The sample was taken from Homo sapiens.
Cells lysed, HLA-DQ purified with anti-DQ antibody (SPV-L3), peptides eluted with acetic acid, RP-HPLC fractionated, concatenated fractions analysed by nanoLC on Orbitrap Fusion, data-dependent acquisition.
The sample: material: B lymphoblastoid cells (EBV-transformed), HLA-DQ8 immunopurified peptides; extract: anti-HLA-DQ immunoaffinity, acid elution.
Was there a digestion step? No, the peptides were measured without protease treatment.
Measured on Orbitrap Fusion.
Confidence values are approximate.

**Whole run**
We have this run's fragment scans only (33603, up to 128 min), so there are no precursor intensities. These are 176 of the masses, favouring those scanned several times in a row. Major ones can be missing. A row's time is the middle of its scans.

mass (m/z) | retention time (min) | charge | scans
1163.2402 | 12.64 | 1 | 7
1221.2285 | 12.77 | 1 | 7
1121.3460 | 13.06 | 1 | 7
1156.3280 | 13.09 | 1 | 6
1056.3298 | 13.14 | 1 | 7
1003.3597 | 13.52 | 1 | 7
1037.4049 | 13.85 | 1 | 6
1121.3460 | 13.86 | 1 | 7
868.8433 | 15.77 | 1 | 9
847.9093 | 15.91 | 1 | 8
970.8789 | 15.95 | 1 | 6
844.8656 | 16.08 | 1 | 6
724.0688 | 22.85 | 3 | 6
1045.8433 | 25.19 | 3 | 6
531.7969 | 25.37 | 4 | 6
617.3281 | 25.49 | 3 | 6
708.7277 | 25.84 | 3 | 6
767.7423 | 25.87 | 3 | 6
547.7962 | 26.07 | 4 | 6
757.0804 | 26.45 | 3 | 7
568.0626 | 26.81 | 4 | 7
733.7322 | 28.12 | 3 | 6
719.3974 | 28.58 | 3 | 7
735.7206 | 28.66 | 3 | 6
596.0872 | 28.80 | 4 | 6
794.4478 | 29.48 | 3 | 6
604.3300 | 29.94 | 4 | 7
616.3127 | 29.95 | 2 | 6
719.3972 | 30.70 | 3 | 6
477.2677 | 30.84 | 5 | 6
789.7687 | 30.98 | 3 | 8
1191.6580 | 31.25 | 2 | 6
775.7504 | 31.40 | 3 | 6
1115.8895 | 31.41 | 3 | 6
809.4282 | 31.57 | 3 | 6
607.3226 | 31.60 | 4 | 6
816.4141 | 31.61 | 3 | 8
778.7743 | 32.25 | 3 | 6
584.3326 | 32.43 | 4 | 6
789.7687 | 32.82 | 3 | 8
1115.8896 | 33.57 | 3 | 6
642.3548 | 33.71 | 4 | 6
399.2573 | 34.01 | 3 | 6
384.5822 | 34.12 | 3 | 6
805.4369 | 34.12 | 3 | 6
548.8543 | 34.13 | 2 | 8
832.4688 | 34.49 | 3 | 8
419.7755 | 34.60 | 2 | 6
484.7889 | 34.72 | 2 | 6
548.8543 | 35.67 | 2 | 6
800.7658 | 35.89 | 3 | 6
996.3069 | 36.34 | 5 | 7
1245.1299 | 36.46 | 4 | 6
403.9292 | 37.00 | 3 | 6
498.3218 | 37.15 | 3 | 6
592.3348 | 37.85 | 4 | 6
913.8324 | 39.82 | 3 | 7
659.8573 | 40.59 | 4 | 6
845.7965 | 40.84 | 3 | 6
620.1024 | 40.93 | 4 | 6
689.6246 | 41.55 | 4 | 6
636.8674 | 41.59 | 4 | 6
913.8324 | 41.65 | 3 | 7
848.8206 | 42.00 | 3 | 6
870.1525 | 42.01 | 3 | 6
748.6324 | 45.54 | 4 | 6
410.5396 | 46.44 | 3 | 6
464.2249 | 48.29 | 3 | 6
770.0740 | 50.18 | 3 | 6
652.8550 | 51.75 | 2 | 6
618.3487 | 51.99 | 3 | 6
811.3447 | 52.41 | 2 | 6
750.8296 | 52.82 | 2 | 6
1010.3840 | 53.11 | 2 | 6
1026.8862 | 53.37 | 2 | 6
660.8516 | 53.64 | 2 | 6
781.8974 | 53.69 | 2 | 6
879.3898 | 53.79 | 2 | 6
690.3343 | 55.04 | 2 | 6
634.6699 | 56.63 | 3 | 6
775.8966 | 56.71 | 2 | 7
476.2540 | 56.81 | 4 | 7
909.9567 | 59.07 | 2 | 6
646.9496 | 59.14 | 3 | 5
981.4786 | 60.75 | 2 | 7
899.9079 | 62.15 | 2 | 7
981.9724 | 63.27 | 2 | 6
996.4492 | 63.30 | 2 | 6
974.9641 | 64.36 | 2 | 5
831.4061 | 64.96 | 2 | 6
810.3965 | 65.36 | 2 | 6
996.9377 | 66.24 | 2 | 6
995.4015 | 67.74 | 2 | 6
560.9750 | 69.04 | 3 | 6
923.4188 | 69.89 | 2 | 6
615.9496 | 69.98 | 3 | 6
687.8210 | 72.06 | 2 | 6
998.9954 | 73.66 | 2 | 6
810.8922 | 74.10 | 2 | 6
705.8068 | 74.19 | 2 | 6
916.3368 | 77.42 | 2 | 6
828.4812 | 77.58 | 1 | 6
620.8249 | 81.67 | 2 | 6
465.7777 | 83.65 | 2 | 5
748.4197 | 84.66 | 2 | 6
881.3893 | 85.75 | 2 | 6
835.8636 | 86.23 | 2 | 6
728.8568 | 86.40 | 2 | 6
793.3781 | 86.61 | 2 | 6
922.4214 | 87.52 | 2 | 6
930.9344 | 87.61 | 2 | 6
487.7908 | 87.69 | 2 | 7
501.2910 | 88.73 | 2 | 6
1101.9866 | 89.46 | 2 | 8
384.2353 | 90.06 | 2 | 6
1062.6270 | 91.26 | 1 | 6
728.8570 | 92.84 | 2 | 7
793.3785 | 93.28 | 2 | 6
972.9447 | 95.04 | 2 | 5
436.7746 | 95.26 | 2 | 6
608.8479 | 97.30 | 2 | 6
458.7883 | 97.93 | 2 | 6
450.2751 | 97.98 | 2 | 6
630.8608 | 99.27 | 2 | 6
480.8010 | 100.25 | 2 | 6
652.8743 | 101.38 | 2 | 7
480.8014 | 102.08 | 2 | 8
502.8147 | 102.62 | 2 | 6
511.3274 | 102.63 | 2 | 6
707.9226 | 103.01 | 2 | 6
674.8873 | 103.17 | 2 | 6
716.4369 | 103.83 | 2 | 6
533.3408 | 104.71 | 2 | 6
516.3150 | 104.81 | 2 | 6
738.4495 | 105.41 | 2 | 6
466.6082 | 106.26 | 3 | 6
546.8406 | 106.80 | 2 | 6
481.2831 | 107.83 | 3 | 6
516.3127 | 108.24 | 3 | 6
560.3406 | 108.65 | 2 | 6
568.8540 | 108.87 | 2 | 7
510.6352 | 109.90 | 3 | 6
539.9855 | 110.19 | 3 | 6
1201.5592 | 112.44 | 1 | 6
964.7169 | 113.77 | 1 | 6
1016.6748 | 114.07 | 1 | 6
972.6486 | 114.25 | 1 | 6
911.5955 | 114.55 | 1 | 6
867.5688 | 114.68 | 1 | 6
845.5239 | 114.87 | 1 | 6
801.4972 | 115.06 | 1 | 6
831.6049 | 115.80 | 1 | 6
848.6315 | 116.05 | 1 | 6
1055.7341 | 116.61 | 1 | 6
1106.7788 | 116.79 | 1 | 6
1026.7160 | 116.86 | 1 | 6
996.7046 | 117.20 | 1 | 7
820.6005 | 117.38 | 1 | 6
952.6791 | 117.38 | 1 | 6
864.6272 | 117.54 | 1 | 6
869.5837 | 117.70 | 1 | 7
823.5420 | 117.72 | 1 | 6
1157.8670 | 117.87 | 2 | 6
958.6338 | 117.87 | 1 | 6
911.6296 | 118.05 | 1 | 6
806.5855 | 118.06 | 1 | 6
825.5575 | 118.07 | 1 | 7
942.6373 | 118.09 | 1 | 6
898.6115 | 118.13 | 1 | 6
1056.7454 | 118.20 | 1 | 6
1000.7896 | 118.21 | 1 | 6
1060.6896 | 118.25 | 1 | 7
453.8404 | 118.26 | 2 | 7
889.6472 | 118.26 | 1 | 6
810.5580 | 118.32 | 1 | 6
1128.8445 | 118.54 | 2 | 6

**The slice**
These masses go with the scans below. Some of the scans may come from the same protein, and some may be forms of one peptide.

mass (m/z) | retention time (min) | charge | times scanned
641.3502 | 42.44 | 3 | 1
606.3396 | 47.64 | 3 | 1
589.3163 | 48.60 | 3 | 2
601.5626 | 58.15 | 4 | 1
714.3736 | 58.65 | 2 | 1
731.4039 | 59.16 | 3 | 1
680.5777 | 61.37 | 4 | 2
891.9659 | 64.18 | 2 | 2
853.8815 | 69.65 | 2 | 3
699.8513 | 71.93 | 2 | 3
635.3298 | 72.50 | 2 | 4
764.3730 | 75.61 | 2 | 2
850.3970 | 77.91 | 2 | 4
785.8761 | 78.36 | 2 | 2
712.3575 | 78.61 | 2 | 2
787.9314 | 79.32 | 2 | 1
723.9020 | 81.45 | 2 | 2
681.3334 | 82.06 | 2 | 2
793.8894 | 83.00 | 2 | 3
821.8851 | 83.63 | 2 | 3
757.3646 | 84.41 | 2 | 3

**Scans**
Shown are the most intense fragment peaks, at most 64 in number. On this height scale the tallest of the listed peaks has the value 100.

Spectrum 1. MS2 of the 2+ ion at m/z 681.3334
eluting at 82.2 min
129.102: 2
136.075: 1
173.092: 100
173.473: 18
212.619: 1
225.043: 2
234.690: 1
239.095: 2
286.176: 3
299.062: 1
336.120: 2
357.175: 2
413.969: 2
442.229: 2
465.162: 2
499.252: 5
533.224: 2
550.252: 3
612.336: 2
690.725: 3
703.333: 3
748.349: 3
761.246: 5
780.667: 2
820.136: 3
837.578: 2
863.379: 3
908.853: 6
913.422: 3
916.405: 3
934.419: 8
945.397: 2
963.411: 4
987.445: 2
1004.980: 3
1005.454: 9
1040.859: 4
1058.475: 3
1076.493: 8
Matched peaks: 173.092 y2 | 286.176 y3 | 336.120 b3 | 465.162 b4 | 748.349 b7 | 863.379 b8 | 934.419 b9 | 1005.454 b10 | 1076.493 b11 | 916.405 b9-H2O | 987.445 b10-H2O | 1058.475 b11-H2O | 357.175 int. GLDA | 136.075 Y immonium
Proposed peptide: YGDEIGLDAAALPG
Certainty: 0.99
Alternatives: none
From: Amino acid transporter heavy chain SLC3A2 (SLC3A2, P08195)

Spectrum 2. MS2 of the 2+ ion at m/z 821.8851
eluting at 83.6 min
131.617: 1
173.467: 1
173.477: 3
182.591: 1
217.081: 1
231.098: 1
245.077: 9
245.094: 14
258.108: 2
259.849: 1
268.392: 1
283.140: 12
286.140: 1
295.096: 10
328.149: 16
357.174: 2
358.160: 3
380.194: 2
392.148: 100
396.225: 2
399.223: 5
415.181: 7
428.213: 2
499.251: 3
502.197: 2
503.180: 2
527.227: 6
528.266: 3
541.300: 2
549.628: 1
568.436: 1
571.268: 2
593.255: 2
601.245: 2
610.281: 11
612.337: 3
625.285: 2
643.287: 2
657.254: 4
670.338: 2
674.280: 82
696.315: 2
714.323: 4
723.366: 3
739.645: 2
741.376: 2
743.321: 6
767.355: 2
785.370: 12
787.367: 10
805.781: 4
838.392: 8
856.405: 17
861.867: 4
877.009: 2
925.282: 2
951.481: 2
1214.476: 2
Matched peaks: 295.096 y2 | 392.148 y3 | 674.280 y6 | 787.367 y7 | 245.077 b2 | 358.160 b3 | 415.181 b4 | 528.266 b5 | 643.287 b6 | 714.323 b7 | 785.370 b8 | 856.405 b9 | 231.098 y2-CH4SO | 328.149 y3-CH4SO | 502.197 y4-H2O | 503.180 y4-NH3 | 610.281 y6-CH4SO | 657.254 y6-NH3 | 723.366 y7-CH4SO | 625.285 b6-H2O | 696.315 b7-H2O | 767.355 b8-H2O | 838.392 b9-H2O | 951.481 b10-H2O | 217.081 a2 | 245.094 int. PM[Oxidation] | 258.108 int. DAA | 283.140 int. PGQ | 286.140 int. GLD | 357.174 int. GLDA | 380.194 int. PGQP | 396.225 int. LPGQ | 399.223 int. IGLD | 527.227 int. PGQPM[Oxidation]
Proposed peptide: DEIGLDAAALPGQPM[Oxidation]E
Certainty: 0.99
Alternatives: none
From: Amino acid transporter heavy chain SLC3A2 (SLC3A2, P08195)

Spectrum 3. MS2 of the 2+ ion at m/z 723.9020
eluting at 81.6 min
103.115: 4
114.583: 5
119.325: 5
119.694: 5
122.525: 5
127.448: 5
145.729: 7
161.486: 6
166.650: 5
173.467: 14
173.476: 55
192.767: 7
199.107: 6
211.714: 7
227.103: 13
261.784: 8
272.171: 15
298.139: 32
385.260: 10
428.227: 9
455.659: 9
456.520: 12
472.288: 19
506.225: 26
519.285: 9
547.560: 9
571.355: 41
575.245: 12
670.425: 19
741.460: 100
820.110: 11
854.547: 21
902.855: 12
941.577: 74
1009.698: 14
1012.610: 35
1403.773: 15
Matched peaks: 272.171 y2 | 385.260 y3 | 472.288 y4 | 571.355 y5 | 670.425 y6 | 741.460 y7 | 854.547 y8 | 941.577 y9 | 1012.610 y10 | 506.225 b5 | 575.245 b6-H2O | 199.107 int. PE-CO | 227.103 int. PE | 298.139 int. PEA
Proposed peptide: [Gln->pyro-Glu]-QPPEASIAVVSIPR
Certainty: 0.99
Alternatives: none
From: Amino acid transporter heavy chain SLC3A2 (SLC3A2, P08195)

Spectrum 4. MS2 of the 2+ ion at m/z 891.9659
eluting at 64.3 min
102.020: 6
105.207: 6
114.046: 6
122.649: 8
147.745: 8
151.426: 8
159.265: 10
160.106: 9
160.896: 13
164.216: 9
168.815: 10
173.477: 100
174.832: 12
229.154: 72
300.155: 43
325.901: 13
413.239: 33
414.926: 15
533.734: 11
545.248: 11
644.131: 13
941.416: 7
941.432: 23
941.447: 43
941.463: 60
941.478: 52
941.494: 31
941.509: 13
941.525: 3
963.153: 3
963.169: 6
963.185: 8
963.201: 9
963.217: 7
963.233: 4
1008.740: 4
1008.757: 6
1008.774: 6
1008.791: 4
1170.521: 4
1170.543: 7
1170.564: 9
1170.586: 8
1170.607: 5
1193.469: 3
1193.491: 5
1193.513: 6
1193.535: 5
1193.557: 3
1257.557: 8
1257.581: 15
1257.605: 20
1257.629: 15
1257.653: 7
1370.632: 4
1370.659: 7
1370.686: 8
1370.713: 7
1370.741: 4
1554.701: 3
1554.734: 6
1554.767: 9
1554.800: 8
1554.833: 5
Matched peaks: 229.154 y2 | 941.463 y9 | 1170.564 y11 | 1257.605 y12 | 1370.686 y13 | 300.155 b3 | 413.239 b4 | 1554.767 b15
Proposed peptide: ADLLLSTQPGREEGSPL
Certainty: 0.90
Alternatives: none
From: Amino acid transporter heavy chain SLC3A2 (SLC3A2, P08195)

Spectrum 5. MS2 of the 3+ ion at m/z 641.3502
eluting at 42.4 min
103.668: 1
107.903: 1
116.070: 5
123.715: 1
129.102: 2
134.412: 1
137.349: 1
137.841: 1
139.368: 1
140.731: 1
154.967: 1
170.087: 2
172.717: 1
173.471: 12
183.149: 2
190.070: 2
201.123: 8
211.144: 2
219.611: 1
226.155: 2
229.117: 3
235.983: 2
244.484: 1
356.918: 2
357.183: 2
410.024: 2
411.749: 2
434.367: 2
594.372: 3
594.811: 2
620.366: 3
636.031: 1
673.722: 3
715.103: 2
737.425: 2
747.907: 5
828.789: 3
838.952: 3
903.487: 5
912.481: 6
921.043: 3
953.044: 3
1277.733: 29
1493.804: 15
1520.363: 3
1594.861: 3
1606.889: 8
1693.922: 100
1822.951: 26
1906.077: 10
Matched peaks: 594.372 y4 | 411.749 y6²⁺ | 1277.733 y10 | 1493.804 y12 | 1606.889 y13 | 1693.922 y14 | 1822.951 y15 | 229.117 b2 | 838.952 y14-NH3²⁺ | 201.123 a2
Proposed peptide: VESITDIRADIDKKYR
Certainty: 0.90
Alternatives: none
From: Lysosome-associated membrane glycoprotein 1 (LAMP1, P11279)

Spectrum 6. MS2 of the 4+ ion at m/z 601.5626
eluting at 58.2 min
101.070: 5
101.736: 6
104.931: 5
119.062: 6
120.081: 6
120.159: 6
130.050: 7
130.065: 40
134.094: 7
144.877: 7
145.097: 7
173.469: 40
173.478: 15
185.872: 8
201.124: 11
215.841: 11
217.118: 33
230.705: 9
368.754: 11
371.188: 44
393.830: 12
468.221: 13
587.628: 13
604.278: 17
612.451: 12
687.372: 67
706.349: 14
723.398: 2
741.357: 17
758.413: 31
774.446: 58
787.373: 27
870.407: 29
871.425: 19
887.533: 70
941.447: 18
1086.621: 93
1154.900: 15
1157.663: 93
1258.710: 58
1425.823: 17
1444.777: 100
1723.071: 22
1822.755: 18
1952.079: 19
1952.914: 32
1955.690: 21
Matched peaks: 774.446 y6 | 887.533 y7 | 1086.621 y9 | 1157.663 y10 | 1258.710 y11 | 687.372 y12²⁺ | 1444.777 y13 | 758.413 y14²⁺ | 787.373 b6 | 130.050 y1-H2O | 870.407 b7-H2O | 941.447 b8-H2O | 101.070 Q immonium
Proposed peptide: EDLRSWTAADTAAQITQRKLE
Certainty: 0.90
Alternatives: none
From: HLA class I histocompatibility antigen, C alpha chain (HLA-C, P10321)

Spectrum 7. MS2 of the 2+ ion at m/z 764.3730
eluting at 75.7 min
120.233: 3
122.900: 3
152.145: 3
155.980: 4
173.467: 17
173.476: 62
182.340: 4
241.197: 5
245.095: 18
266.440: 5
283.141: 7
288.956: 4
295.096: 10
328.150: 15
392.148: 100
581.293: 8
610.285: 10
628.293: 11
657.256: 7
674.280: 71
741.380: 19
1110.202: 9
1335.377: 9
Against scan 2, this peptide measures about 115.02 Da lighter. The peaks in common include scan 2's y2, y3 and y6. Moved by the same mass: scan 2's b9 to 741.380 (b8 here).
Matched peaks: 295.096 y2 | 392.148 y3 | 674.280 y6 | 741.380 b8 | 328.150 y3-CH4SO | 610.285 y6-CH4SO | 657.256 y6-NH3 | 581.293 b6-H2O | 245.095 int. PM[Oxidation] | 283.141 int. PGQ
Proposed peptide: EIGLDAAALPGQPM[Oxidation]E
Certainty: 0.90
Alternatives: none
From: Amino acid transporter heavy chain SLC3A2 (SLC3A2, P08195)

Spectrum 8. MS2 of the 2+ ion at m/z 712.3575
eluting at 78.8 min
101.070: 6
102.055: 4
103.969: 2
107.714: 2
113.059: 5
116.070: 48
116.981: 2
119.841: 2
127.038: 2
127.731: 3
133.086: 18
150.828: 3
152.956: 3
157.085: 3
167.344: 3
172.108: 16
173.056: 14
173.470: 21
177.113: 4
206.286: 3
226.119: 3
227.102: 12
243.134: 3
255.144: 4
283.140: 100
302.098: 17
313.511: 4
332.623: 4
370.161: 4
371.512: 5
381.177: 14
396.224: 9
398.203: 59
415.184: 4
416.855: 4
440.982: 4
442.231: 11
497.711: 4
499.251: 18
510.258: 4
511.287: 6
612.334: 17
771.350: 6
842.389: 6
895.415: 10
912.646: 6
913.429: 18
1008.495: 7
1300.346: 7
Matched peaks: 116.070 y1 | 398.203 y4 | 511.287 y5 | 173.056 b2 | 302.098 b3 | 415.184 b4 | 771.350 b8 | 842.389 b9 | 913.429 b10 | 226.119 y2-H2O | 227.102 y2-NH3 | 283.140 y3-H2O | 381.177 y4-NH3 | 895.415 b10-H2O | 1008.495 b11-H2O | 243.134 int. EI | 396.224 int. LPGQ | 101.070 Q immonium | 102.055 E immonium
Proposed peptide: GDEIGLDAAALPGQP
Certainty: 0.99
Alternatives: none
From: Amino acid transporter heavy chain SLC3A2 (SLC3A2, P08195)

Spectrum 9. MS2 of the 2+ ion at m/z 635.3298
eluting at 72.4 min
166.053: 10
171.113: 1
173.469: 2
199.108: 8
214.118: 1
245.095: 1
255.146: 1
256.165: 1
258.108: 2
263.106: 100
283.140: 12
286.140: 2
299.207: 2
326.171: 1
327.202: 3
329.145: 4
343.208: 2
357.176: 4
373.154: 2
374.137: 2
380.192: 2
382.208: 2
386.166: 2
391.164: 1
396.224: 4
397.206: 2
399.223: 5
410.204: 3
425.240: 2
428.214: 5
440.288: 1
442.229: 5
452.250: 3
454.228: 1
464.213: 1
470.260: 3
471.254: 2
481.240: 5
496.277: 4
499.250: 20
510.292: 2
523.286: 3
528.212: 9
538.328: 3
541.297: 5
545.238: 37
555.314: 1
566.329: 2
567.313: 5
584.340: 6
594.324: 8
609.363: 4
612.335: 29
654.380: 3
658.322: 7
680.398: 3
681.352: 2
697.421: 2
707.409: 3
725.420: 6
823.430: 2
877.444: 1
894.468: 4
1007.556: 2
Matched peaks: 166.053 y1 | 263.106 y2 | 391.164 y3 | 545.238 y5 | 658.322 y6 | 171.113 b2 | 399.223 b4 | 470.260 b5 | 541.297 b6 | 612.335 b7 | 725.420 b8 | 1007.556 b11 | 199.108 y2-CH4SO | 245.095 y2-H2O | 373.154 y3-H2O | 374.137 y3-NH3 | 481.240 y5-CH4SO | 528.212 y5-NH3 | 452.250 b5-H2O | 523.286 b6-H2O | 594.324 b7-H2O | 707.409 b8-H2O | 584.340 a7 | 697.421 a8 | 214.118 int. AAA | 256.165 int. AAL | 258.108 int. DAA | 283.140 int. PGQ | 286.140 int. GLD | 327.202 int. AAAL | 329.145 int. DAAA | 357.176 int. GLDA | 380.192 int. PGQP | 396.224 int. LPGQ
Proposed peptide: IGLDAAALPGQPM[Oxidation]
Certainty: 0.99
Alternatives: none
From: Amino acid transporter heavy chain SLC3A2 (SLC3A2, P08195)

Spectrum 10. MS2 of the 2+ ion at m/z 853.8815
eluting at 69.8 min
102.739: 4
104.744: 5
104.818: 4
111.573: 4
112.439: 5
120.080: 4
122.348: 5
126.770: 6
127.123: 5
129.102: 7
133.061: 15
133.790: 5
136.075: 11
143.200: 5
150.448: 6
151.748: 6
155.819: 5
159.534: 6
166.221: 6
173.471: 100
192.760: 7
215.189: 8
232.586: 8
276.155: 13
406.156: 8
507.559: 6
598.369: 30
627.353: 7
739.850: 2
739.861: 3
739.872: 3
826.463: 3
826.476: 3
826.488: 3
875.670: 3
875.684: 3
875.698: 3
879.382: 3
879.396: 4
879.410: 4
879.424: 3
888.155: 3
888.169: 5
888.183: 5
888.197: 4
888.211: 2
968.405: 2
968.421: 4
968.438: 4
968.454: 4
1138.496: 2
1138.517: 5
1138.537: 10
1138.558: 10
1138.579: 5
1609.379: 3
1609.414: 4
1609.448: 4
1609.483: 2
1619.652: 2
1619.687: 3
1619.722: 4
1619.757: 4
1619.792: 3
Matched peaks: 133.061 y1 | 406.156 y4 | 968.438 b8 | 1138.537 b10 | 120.080 F immonium | 136.075 Y immonium
Proposed peptide: KDEDGFLYVAYSGEN
Certainty: 0.90
Alternatives: none
From: Gamma-aminobutyric acid receptor-associated protein-like 2 (GABARAPL2, P60520)

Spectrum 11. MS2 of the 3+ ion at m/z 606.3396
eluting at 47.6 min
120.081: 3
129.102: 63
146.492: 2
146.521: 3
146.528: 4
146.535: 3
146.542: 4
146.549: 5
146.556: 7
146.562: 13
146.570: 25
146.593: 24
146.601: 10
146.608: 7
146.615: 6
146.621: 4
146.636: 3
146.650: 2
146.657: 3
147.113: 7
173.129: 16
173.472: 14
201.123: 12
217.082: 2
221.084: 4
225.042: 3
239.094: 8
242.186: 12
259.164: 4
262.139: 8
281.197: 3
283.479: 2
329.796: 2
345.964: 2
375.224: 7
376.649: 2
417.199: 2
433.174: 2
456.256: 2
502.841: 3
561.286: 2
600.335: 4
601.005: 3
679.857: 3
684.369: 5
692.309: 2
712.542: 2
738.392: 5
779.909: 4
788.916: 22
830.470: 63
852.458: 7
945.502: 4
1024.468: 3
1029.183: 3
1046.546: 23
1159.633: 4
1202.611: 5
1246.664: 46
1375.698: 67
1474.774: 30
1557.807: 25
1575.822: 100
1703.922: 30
Matched peaks: 147.113 y1 | 262.139 y2 | 375.224 y3 | 561.286 y5 | 830.470 y7 | 945.502 y8 | 1046.546 y9 | 1159.633 y10 | 1246.664 y11 | 1375.698 y12 | 1474.774 y13 | 1575.822 y14 | 1703.922 y15 | 852.458 y15²⁺ | 242.186 b2 | 129.102 y1-H2O | 1557.807 y14-H2O | 600.335 precursor-H2O³⁺ | 173.129 int. TV-CO | 201.123 int. TV | 217.082 int. ES | 417.199 int. TVES | 456.256 int. DIRA
Proposed peptide: IKTVESITDIRADIDK
Certainty: 0.99
Alternatives: none
From: Lysosome-associated membrane glycoprotein 1 (LAMP1, P11279)

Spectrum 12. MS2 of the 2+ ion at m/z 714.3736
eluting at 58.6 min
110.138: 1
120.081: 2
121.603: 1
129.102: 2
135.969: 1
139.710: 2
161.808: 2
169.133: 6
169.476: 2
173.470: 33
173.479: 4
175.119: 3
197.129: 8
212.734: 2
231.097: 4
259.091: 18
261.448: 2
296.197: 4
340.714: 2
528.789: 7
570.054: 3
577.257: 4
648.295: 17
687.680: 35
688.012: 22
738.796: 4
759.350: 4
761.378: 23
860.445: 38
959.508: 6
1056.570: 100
Matched peaks: 175.119 y1 | 577.257 y5 | 648.295 y6 | 761.378 y7 | 860.445 y8 | 959.508 y9 | 1056.570 y10 | 528.789 y10²⁺ | 259.091 b2 | 231.097 a2 | 169.133 int. PV-CO | 197.129 int. PV | 296.197 int. PVV
Proposed peptide: EEIPVVIAASEDR
Certainty: 0.99
Alternatives: none
From: Glycosyltransferase 8 domain-containing protein 1 (GLT8D1, Q68CQ7)

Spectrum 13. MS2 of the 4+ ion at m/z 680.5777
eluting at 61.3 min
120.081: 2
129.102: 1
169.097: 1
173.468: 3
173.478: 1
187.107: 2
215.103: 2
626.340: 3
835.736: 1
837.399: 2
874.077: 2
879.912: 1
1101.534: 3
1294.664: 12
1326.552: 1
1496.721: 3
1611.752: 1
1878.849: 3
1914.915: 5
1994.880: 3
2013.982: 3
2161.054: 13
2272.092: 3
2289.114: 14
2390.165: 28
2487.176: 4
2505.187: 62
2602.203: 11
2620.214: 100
Matched peaks: 626.340 y5 | 1294.664 y12 | 1496.721 y14 | 1611.752 y15 | 879.912 y16²⁺ | 1914.915 y17 | 2013.982 y18 | 2161.054 y19 | 2289.114 y20 | 2390.165 y21 | 2505.187 y22 | 835.736 y22³⁺ | 2620.214 y23 | 874.077 y23³⁺ | 215.103 b2 | 2272.092 y20-NH3 | 2487.176 y22-H2O | 2602.203 y23-H2O | 187.107 a2 | 169.097 int. AP | 120.081 F immonium
Proposed peptide: VDDTQFVRFDSDAASPRGEPRAPW
Certainty: 0.99
Alternatives: none
From: HLA class I histocompatibility antigen, C alpha chain (HLA-C, P10321)

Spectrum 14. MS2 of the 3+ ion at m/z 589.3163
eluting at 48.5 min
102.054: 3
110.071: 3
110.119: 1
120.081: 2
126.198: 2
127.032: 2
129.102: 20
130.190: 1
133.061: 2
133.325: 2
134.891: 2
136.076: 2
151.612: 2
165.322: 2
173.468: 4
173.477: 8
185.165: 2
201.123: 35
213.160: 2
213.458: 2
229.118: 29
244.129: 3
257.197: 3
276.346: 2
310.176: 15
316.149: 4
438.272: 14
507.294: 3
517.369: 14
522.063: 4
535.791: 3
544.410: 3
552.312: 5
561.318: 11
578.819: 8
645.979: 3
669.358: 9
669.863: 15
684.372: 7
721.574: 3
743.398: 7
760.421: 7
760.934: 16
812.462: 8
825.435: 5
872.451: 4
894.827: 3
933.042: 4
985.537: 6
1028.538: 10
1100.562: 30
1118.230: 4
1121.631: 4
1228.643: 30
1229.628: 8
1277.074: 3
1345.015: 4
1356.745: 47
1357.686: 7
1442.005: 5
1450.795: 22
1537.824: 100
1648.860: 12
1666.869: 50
Against scan 5, the neutral mass is about 156.10 Da lighter. Recurring here: that scan's b2. Moved by the same mass: that scan's y4 to 438.272 (y3 here), y10 to 1121.631 (y9 here), y13 to 1450.795 (y12 here), y14 to 1537.824 (y13 here), y15 to 1666.869 (y14 here).
Matched peaks: 310.176 y2 | 438.272 y3 | 1121.631 y9 | 561.318 y9²⁺ | 669.358 y11²⁺ | 1450.795 y12 | 1537.824 y13 | 1666.869 y14 | 229.118 b2 | 316.149 b3 | 985.537 b9 | 1100.562 b10 | 552.312 y9-H2O²⁺ | 1648.860 y14-H2O | 201.123 a2 | 244.129 int. DK | 257.197 int. KK | 102.054 E immonium | 136.076 Y immonium
Proposed peptide: VESITDIRADIDKKY
Certainty: 0.99
Alternatives: none
From: Lysosome-associated membrane glycoprotein 1 (LAMP1, P11279)

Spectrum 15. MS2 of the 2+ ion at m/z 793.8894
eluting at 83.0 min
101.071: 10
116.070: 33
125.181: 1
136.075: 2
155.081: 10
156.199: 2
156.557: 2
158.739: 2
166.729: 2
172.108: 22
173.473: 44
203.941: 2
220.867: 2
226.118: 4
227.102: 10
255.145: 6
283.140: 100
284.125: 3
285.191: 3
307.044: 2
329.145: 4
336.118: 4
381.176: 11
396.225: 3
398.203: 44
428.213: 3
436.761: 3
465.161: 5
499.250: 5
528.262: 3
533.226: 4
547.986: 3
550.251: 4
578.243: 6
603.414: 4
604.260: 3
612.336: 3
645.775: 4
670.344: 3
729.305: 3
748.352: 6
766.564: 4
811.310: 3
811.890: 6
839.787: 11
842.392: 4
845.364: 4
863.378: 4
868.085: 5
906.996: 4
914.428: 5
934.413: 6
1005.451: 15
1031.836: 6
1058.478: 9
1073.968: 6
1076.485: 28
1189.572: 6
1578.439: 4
Compared with scan 8, this peptide measures about 163.06 Da heavier. Recurring here: scan 8's y1 and y4. Shifted by that mass: scan 8's b2 to 336.118 (b3 here), b3 to 465.161 (b4 here), b4 to 578.243 (b5 here), b8 to 934.413 (b9 here), b9 to 1005.451 (b10 here).
Matched peaks: 116.070 y1 | 398.203 y4 | 336.118 b3 | 465.161 b4 | 578.243 b5 | 748.352 b7 | 863.378 b8 | 934.413 b9 | 1005.451 b10 | 1076.485 b11 | 1189.572 b12 | 226.118 y2-H2O | 227.102 y2-NH3 | 283.140 y3-H2O | 284.125 y3-NH3 | 381.176 y4-NH3 | 845.364 b8-H2O | 1058.478 b11-H2O | 550.251 a5 | 329.145 int. DAAA | 396.225 int. LPGQ | 101.071 Q immonium | 136.075 Y immonium
Proposed peptide: YGDEIGLDAAALPGQP
Certainty: 0.99
Alternatives: none
From: Amino acid transporter heavy chain SLC3A2 (SLC3A2, P08195)

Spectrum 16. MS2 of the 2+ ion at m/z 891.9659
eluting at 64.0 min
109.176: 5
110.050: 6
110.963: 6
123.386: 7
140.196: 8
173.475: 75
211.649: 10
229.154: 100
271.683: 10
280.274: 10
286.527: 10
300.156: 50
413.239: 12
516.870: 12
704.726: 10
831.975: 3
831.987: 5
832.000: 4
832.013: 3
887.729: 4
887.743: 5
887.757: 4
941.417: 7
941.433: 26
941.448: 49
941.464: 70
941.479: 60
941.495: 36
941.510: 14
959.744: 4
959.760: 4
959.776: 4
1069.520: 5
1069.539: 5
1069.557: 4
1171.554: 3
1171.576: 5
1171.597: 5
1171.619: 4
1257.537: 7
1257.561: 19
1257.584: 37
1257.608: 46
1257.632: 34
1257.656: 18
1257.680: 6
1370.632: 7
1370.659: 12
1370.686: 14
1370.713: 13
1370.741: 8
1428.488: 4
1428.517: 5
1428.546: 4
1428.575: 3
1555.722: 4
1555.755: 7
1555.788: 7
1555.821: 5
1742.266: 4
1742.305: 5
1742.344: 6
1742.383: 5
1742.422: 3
The same precursor as scan 4 and at about the same time. The peaks in common include that scan's b3, b4, y2, y9, y12 and y13.
Matched peaks: 229.154 y2 | 941.464 y9 | 1069.520 y10 | 1257.608 y12 | 1370.686 y13 | 300.156 b3 | 413.239 b4
Proposed peptide: ADLLLSTQPGREEGSPL
Certainty: 0.90
Alternatives: none
From: Amino acid transporter heavy chain SLC3A2 (SLC3A2, P08195)

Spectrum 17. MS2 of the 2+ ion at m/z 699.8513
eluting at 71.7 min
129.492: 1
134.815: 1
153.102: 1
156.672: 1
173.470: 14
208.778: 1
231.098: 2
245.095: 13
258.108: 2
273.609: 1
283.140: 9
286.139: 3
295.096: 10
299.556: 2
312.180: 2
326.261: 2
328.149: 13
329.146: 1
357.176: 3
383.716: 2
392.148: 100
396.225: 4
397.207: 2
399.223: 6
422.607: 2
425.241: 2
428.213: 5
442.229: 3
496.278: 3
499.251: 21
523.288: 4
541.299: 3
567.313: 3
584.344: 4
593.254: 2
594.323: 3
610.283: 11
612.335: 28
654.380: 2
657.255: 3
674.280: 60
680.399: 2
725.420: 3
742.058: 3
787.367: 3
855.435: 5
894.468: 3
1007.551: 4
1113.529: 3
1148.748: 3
Compared with scan 9, the neutral mass is about 129.04 Da heavier. The peaks in common include scan 9's b4, b6, b7, b8 and b11. Shifted by that mass: scan 9's y1 to 295.096 (y2 here), y2 to 392.148 (y3 here), y5 to 674.280 (y6 here), y6 to 787.367 (y7 here).
Matched peaks: 295.096 y2 | 392.148 y3 | 674.280 y6 | 787.367 y7 | 399.223 b4 | 541.299 b6 | 612.335 b7 | 725.420 b8 | 1007.551 b11 | 231.098 y2-CH4SO | 328.149 y3-CH4SO | 610.283 y6-CH4SO | 657.255 y6-NH3 | 153.102 b2-H2O | 523.288 b6-H2O | 594.323 b7-H2O | 245.095 int. PM[Oxidation] | 258.108 int. DAA | 283.140 int. PGQ | 286.139 int. GLD | 329.146 int. DAAA | 357.176 int. GLDA | 396.225 int. LPGQ
Proposed peptide: IGLDAAALPGQPM[Oxidation]E
Certainty: 0.90
Alternatives: none
From: Amino acid transporter heavy chain SLC3A2 (SLC3A2, P08195)

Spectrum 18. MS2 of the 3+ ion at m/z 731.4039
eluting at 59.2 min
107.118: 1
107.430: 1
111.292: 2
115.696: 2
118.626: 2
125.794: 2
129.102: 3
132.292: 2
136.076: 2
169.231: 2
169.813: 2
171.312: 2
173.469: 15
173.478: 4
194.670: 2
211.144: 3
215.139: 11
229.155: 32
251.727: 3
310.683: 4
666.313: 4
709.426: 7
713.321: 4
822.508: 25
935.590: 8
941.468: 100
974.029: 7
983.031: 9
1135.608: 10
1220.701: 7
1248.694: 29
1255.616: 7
Relative to scan 4, this peptide measures about 409.27 Da heavier. The peaks in common include that scan's y2 and y9. Moved by the same mass: scan 4's b3 to 709.426 (b7 here), b4 to 822.508 (b8 here).
Matched peaks: 229.155 y2 | 941.468 y9 | 211.144 b2 | 709.426 b7 | 822.508 b8 | 935.590 b9
Proposed peptide: LPAKADLLLSTQPGREEGSPL
Certainty: 0.90
Alternatives: none
From: Amino acid transporter heavy chain SLC3A2 (SLC3A2, P08195)

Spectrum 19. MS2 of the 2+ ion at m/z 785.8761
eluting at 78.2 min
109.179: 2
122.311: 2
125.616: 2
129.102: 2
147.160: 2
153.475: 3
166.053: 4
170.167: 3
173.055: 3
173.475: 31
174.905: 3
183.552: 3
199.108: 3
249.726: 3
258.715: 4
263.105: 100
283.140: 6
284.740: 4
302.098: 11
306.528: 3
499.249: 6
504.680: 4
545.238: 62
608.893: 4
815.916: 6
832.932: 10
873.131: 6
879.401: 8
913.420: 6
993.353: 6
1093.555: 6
Compared with scan 9, the neutral mass is about 301.09 Da heavier. Recurring here: scan 9's y1, y2 and y5. Shifted by that mass: that scan's b7 to 913.420 (b10 here).
Matched peaks: 166.053 y1 | 263.105 y2 | 545.238 y5 | 173.055 b2 | 302.098 b3 | 913.420 b10 | 199.108 y2-CH4SO | 283.140 int. PGQ
Proposed peptide: GDEIGLDAAALPGQPM[Oxidation]
Certainty: 0.90
Alternatives: none
From: Amino acid transporter heavy chain SLC3A2 (SLC3A2, P08195)

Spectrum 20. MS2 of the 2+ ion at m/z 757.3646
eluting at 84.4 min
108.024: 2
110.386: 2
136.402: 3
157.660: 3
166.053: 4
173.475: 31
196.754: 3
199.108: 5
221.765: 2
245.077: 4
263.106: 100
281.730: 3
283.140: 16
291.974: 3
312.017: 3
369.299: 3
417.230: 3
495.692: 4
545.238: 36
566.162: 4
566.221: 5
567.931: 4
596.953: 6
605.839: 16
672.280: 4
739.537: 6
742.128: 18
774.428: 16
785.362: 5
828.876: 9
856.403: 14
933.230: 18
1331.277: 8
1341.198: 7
Compared with scan 19, this peptide measures about 57.02 Da lighter. Shared peaks include that scan's y1, y2 and y5. Shifted by that mass: scan 19's b3 to 245.077 (b2 here), b10 to 856.403 (b9 here).
Matched peaks: 166.053 y1 | 263.106 y2 | 545.238 y5 | 245.077 b2 | 785.362 b8 | 856.403 b9 | 199.108 y2-CH4SO | 283.140 int. PGQ
Proposed peptide: DEIGLDAAALPGQPM[Oxidation]
Certainty: 0.90
Alternatives: none
From: Amino acid transporter heavy chain SLC3A2 (SLC3A2, P08195)

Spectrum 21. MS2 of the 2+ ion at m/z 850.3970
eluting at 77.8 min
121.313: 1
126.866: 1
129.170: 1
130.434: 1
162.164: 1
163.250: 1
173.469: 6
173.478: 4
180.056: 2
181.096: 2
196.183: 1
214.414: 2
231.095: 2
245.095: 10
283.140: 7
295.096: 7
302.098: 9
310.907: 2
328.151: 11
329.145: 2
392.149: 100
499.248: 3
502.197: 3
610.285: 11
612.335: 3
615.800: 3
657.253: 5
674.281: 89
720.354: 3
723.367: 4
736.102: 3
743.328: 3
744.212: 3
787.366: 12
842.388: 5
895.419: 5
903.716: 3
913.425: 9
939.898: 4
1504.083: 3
Against scan 2, the neutral mass is about 57.02 Da heavier. Shared peaks include that scan's y2, y3, y6 and y7. Shifted by that mass: scan 2's b2 to 302.098 (b3 here), b8 to 842.388 (b9 here), b9 to 913.425 (b10 here).
Matched peaks: 295.096 y2 | 392.149 y3 | 674.281 y6 | 787.366 y7 | 302.098 b3 | 842.388 b9 | 913.425 b10 | 231.095 y2-CH4SO | 328.151 y3-CH4SO | 502.197 y4-H2O | 610.285 y6-CH4SO | 657.253 y6-NH3 | 723.367 y7-CH4SO | 895.419 b10-H2O | 245.095 int. PM[Oxidation] | 283.140 int. PGQ | 329.145 int. DAAA
Proposed peptide: GDEIGLDAAALPGQPM[Oxidation]E
Certainty: 0.90
Alternatives: none
From: Amino acid transporter heavy chain SLC3A2 (SLC3A2, P08195)

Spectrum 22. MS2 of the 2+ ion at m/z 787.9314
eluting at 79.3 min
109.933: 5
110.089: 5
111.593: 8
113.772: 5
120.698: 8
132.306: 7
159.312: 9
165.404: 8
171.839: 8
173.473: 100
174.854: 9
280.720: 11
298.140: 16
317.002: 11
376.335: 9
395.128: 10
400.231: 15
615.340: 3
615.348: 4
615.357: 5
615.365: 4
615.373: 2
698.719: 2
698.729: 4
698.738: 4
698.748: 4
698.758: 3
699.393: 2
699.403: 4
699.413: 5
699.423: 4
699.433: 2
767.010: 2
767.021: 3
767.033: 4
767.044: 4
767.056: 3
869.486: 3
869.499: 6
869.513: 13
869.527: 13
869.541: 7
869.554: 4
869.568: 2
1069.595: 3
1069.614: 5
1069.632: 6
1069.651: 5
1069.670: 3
Relative to scan 3, this peptide measures about 128.06 Da heavier. Moved by the same mass: that scan's y2 to 400.231 (y3 here), y5 to 699.413 (y6 here), y7 to 869.527 (y8 here), y9 to 1069.632 (y10 here).
Matched peaks: 400.231 y3 | 699.413 y6 | 869.527 y8 | 1069.632 y10
Proposed peptide: [Gln->pyro-Glu]-QPPEASIAVVSIPRQ
Certainty: 0.90
Alternatives: none
From: Amino acid transporter heavy chain SLC3A2 (SLC3A2, P08195)

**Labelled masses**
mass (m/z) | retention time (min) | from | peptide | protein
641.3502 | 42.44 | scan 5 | VESITDIRADIDKKYR | LAMP1
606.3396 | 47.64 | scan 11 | IKTVESITDIRADIDK | LAMP1
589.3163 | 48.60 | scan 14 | VESITDIRADIDKKY | LAMP1
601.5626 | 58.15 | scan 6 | EDLRSWTAADTAAQITQRKLE | HLA-C
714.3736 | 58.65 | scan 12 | EEIPVVIAASEDR | GLT8D1
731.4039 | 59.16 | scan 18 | LPAKADLLLSTQPGREEGSPL | SLC3A2
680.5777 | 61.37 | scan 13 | VDDTQFVRFDSDAASPRGEPRAPW | HLA-C
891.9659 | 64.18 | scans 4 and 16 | ADLLLSTQPGREEGSPL | SLC3A2
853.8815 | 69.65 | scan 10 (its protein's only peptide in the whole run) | KDEDGFLYVAYSGEN | GABARAPL2 (rests on one peptide)
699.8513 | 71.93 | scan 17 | IGLDAAALPGQPM[Oxidation]E | SLC3A2
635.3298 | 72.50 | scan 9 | IGLDAAALPGQPM[Oxidation] | SLC3A2
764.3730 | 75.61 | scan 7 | EIGLDAAALPGQPM[Oxidation]E | SLC3A2
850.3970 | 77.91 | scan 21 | GDEIGLDAAALPGQPM[Oxidation]E | SLC3A2
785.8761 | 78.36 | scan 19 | GDEIGLDAAALPGQPM[Oxidation] | SLC3A2
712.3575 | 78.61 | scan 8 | GDEIGLDAAALPGQP | SLC3A2
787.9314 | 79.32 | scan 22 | [Gln->pyro-Glu]-QPPEASIAVVSIPRQ | SLC3A2
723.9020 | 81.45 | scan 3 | [Gln->pyro-Glu]-QPPEASIAVVSIPR | SLC3A2
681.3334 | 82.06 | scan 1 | YGDEIGLDAAALPG | SLC3A2
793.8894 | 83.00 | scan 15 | YGDEIGLDAAALPGQP | SLC3A2
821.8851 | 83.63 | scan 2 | DEIGLDAAALPGQPM[Oxidation]E | SLC3A2
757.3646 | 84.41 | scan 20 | DEIGLDAAALPGQPM[Oxidation] | SLC3A2

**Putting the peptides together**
- Scans 1, 2, 3, 4, 7, 8, 9, 15, 16, 17, 18, 19, 20, 21 and 22: 14 peptides of Amino acid transporter heavy chain SLC3A2 (SLC3A2, P08195). These scans cover residues 4-18, 468-485 and 589-609 of its 630 residues.
- Scans 5, 11 and 14: 3 peptides of Lysosome-associated membrane glycoprotein 1 (LAMP1, P11279). These scans cover residues 136-154 of its 417 residues.
- Scans 6 and 13: 2 peptides of HLA class I histocompatibility antigen, C alpha chain (HLA-C, P10321). These scans cover residues 52-75 and 152-172 of its 366 residues.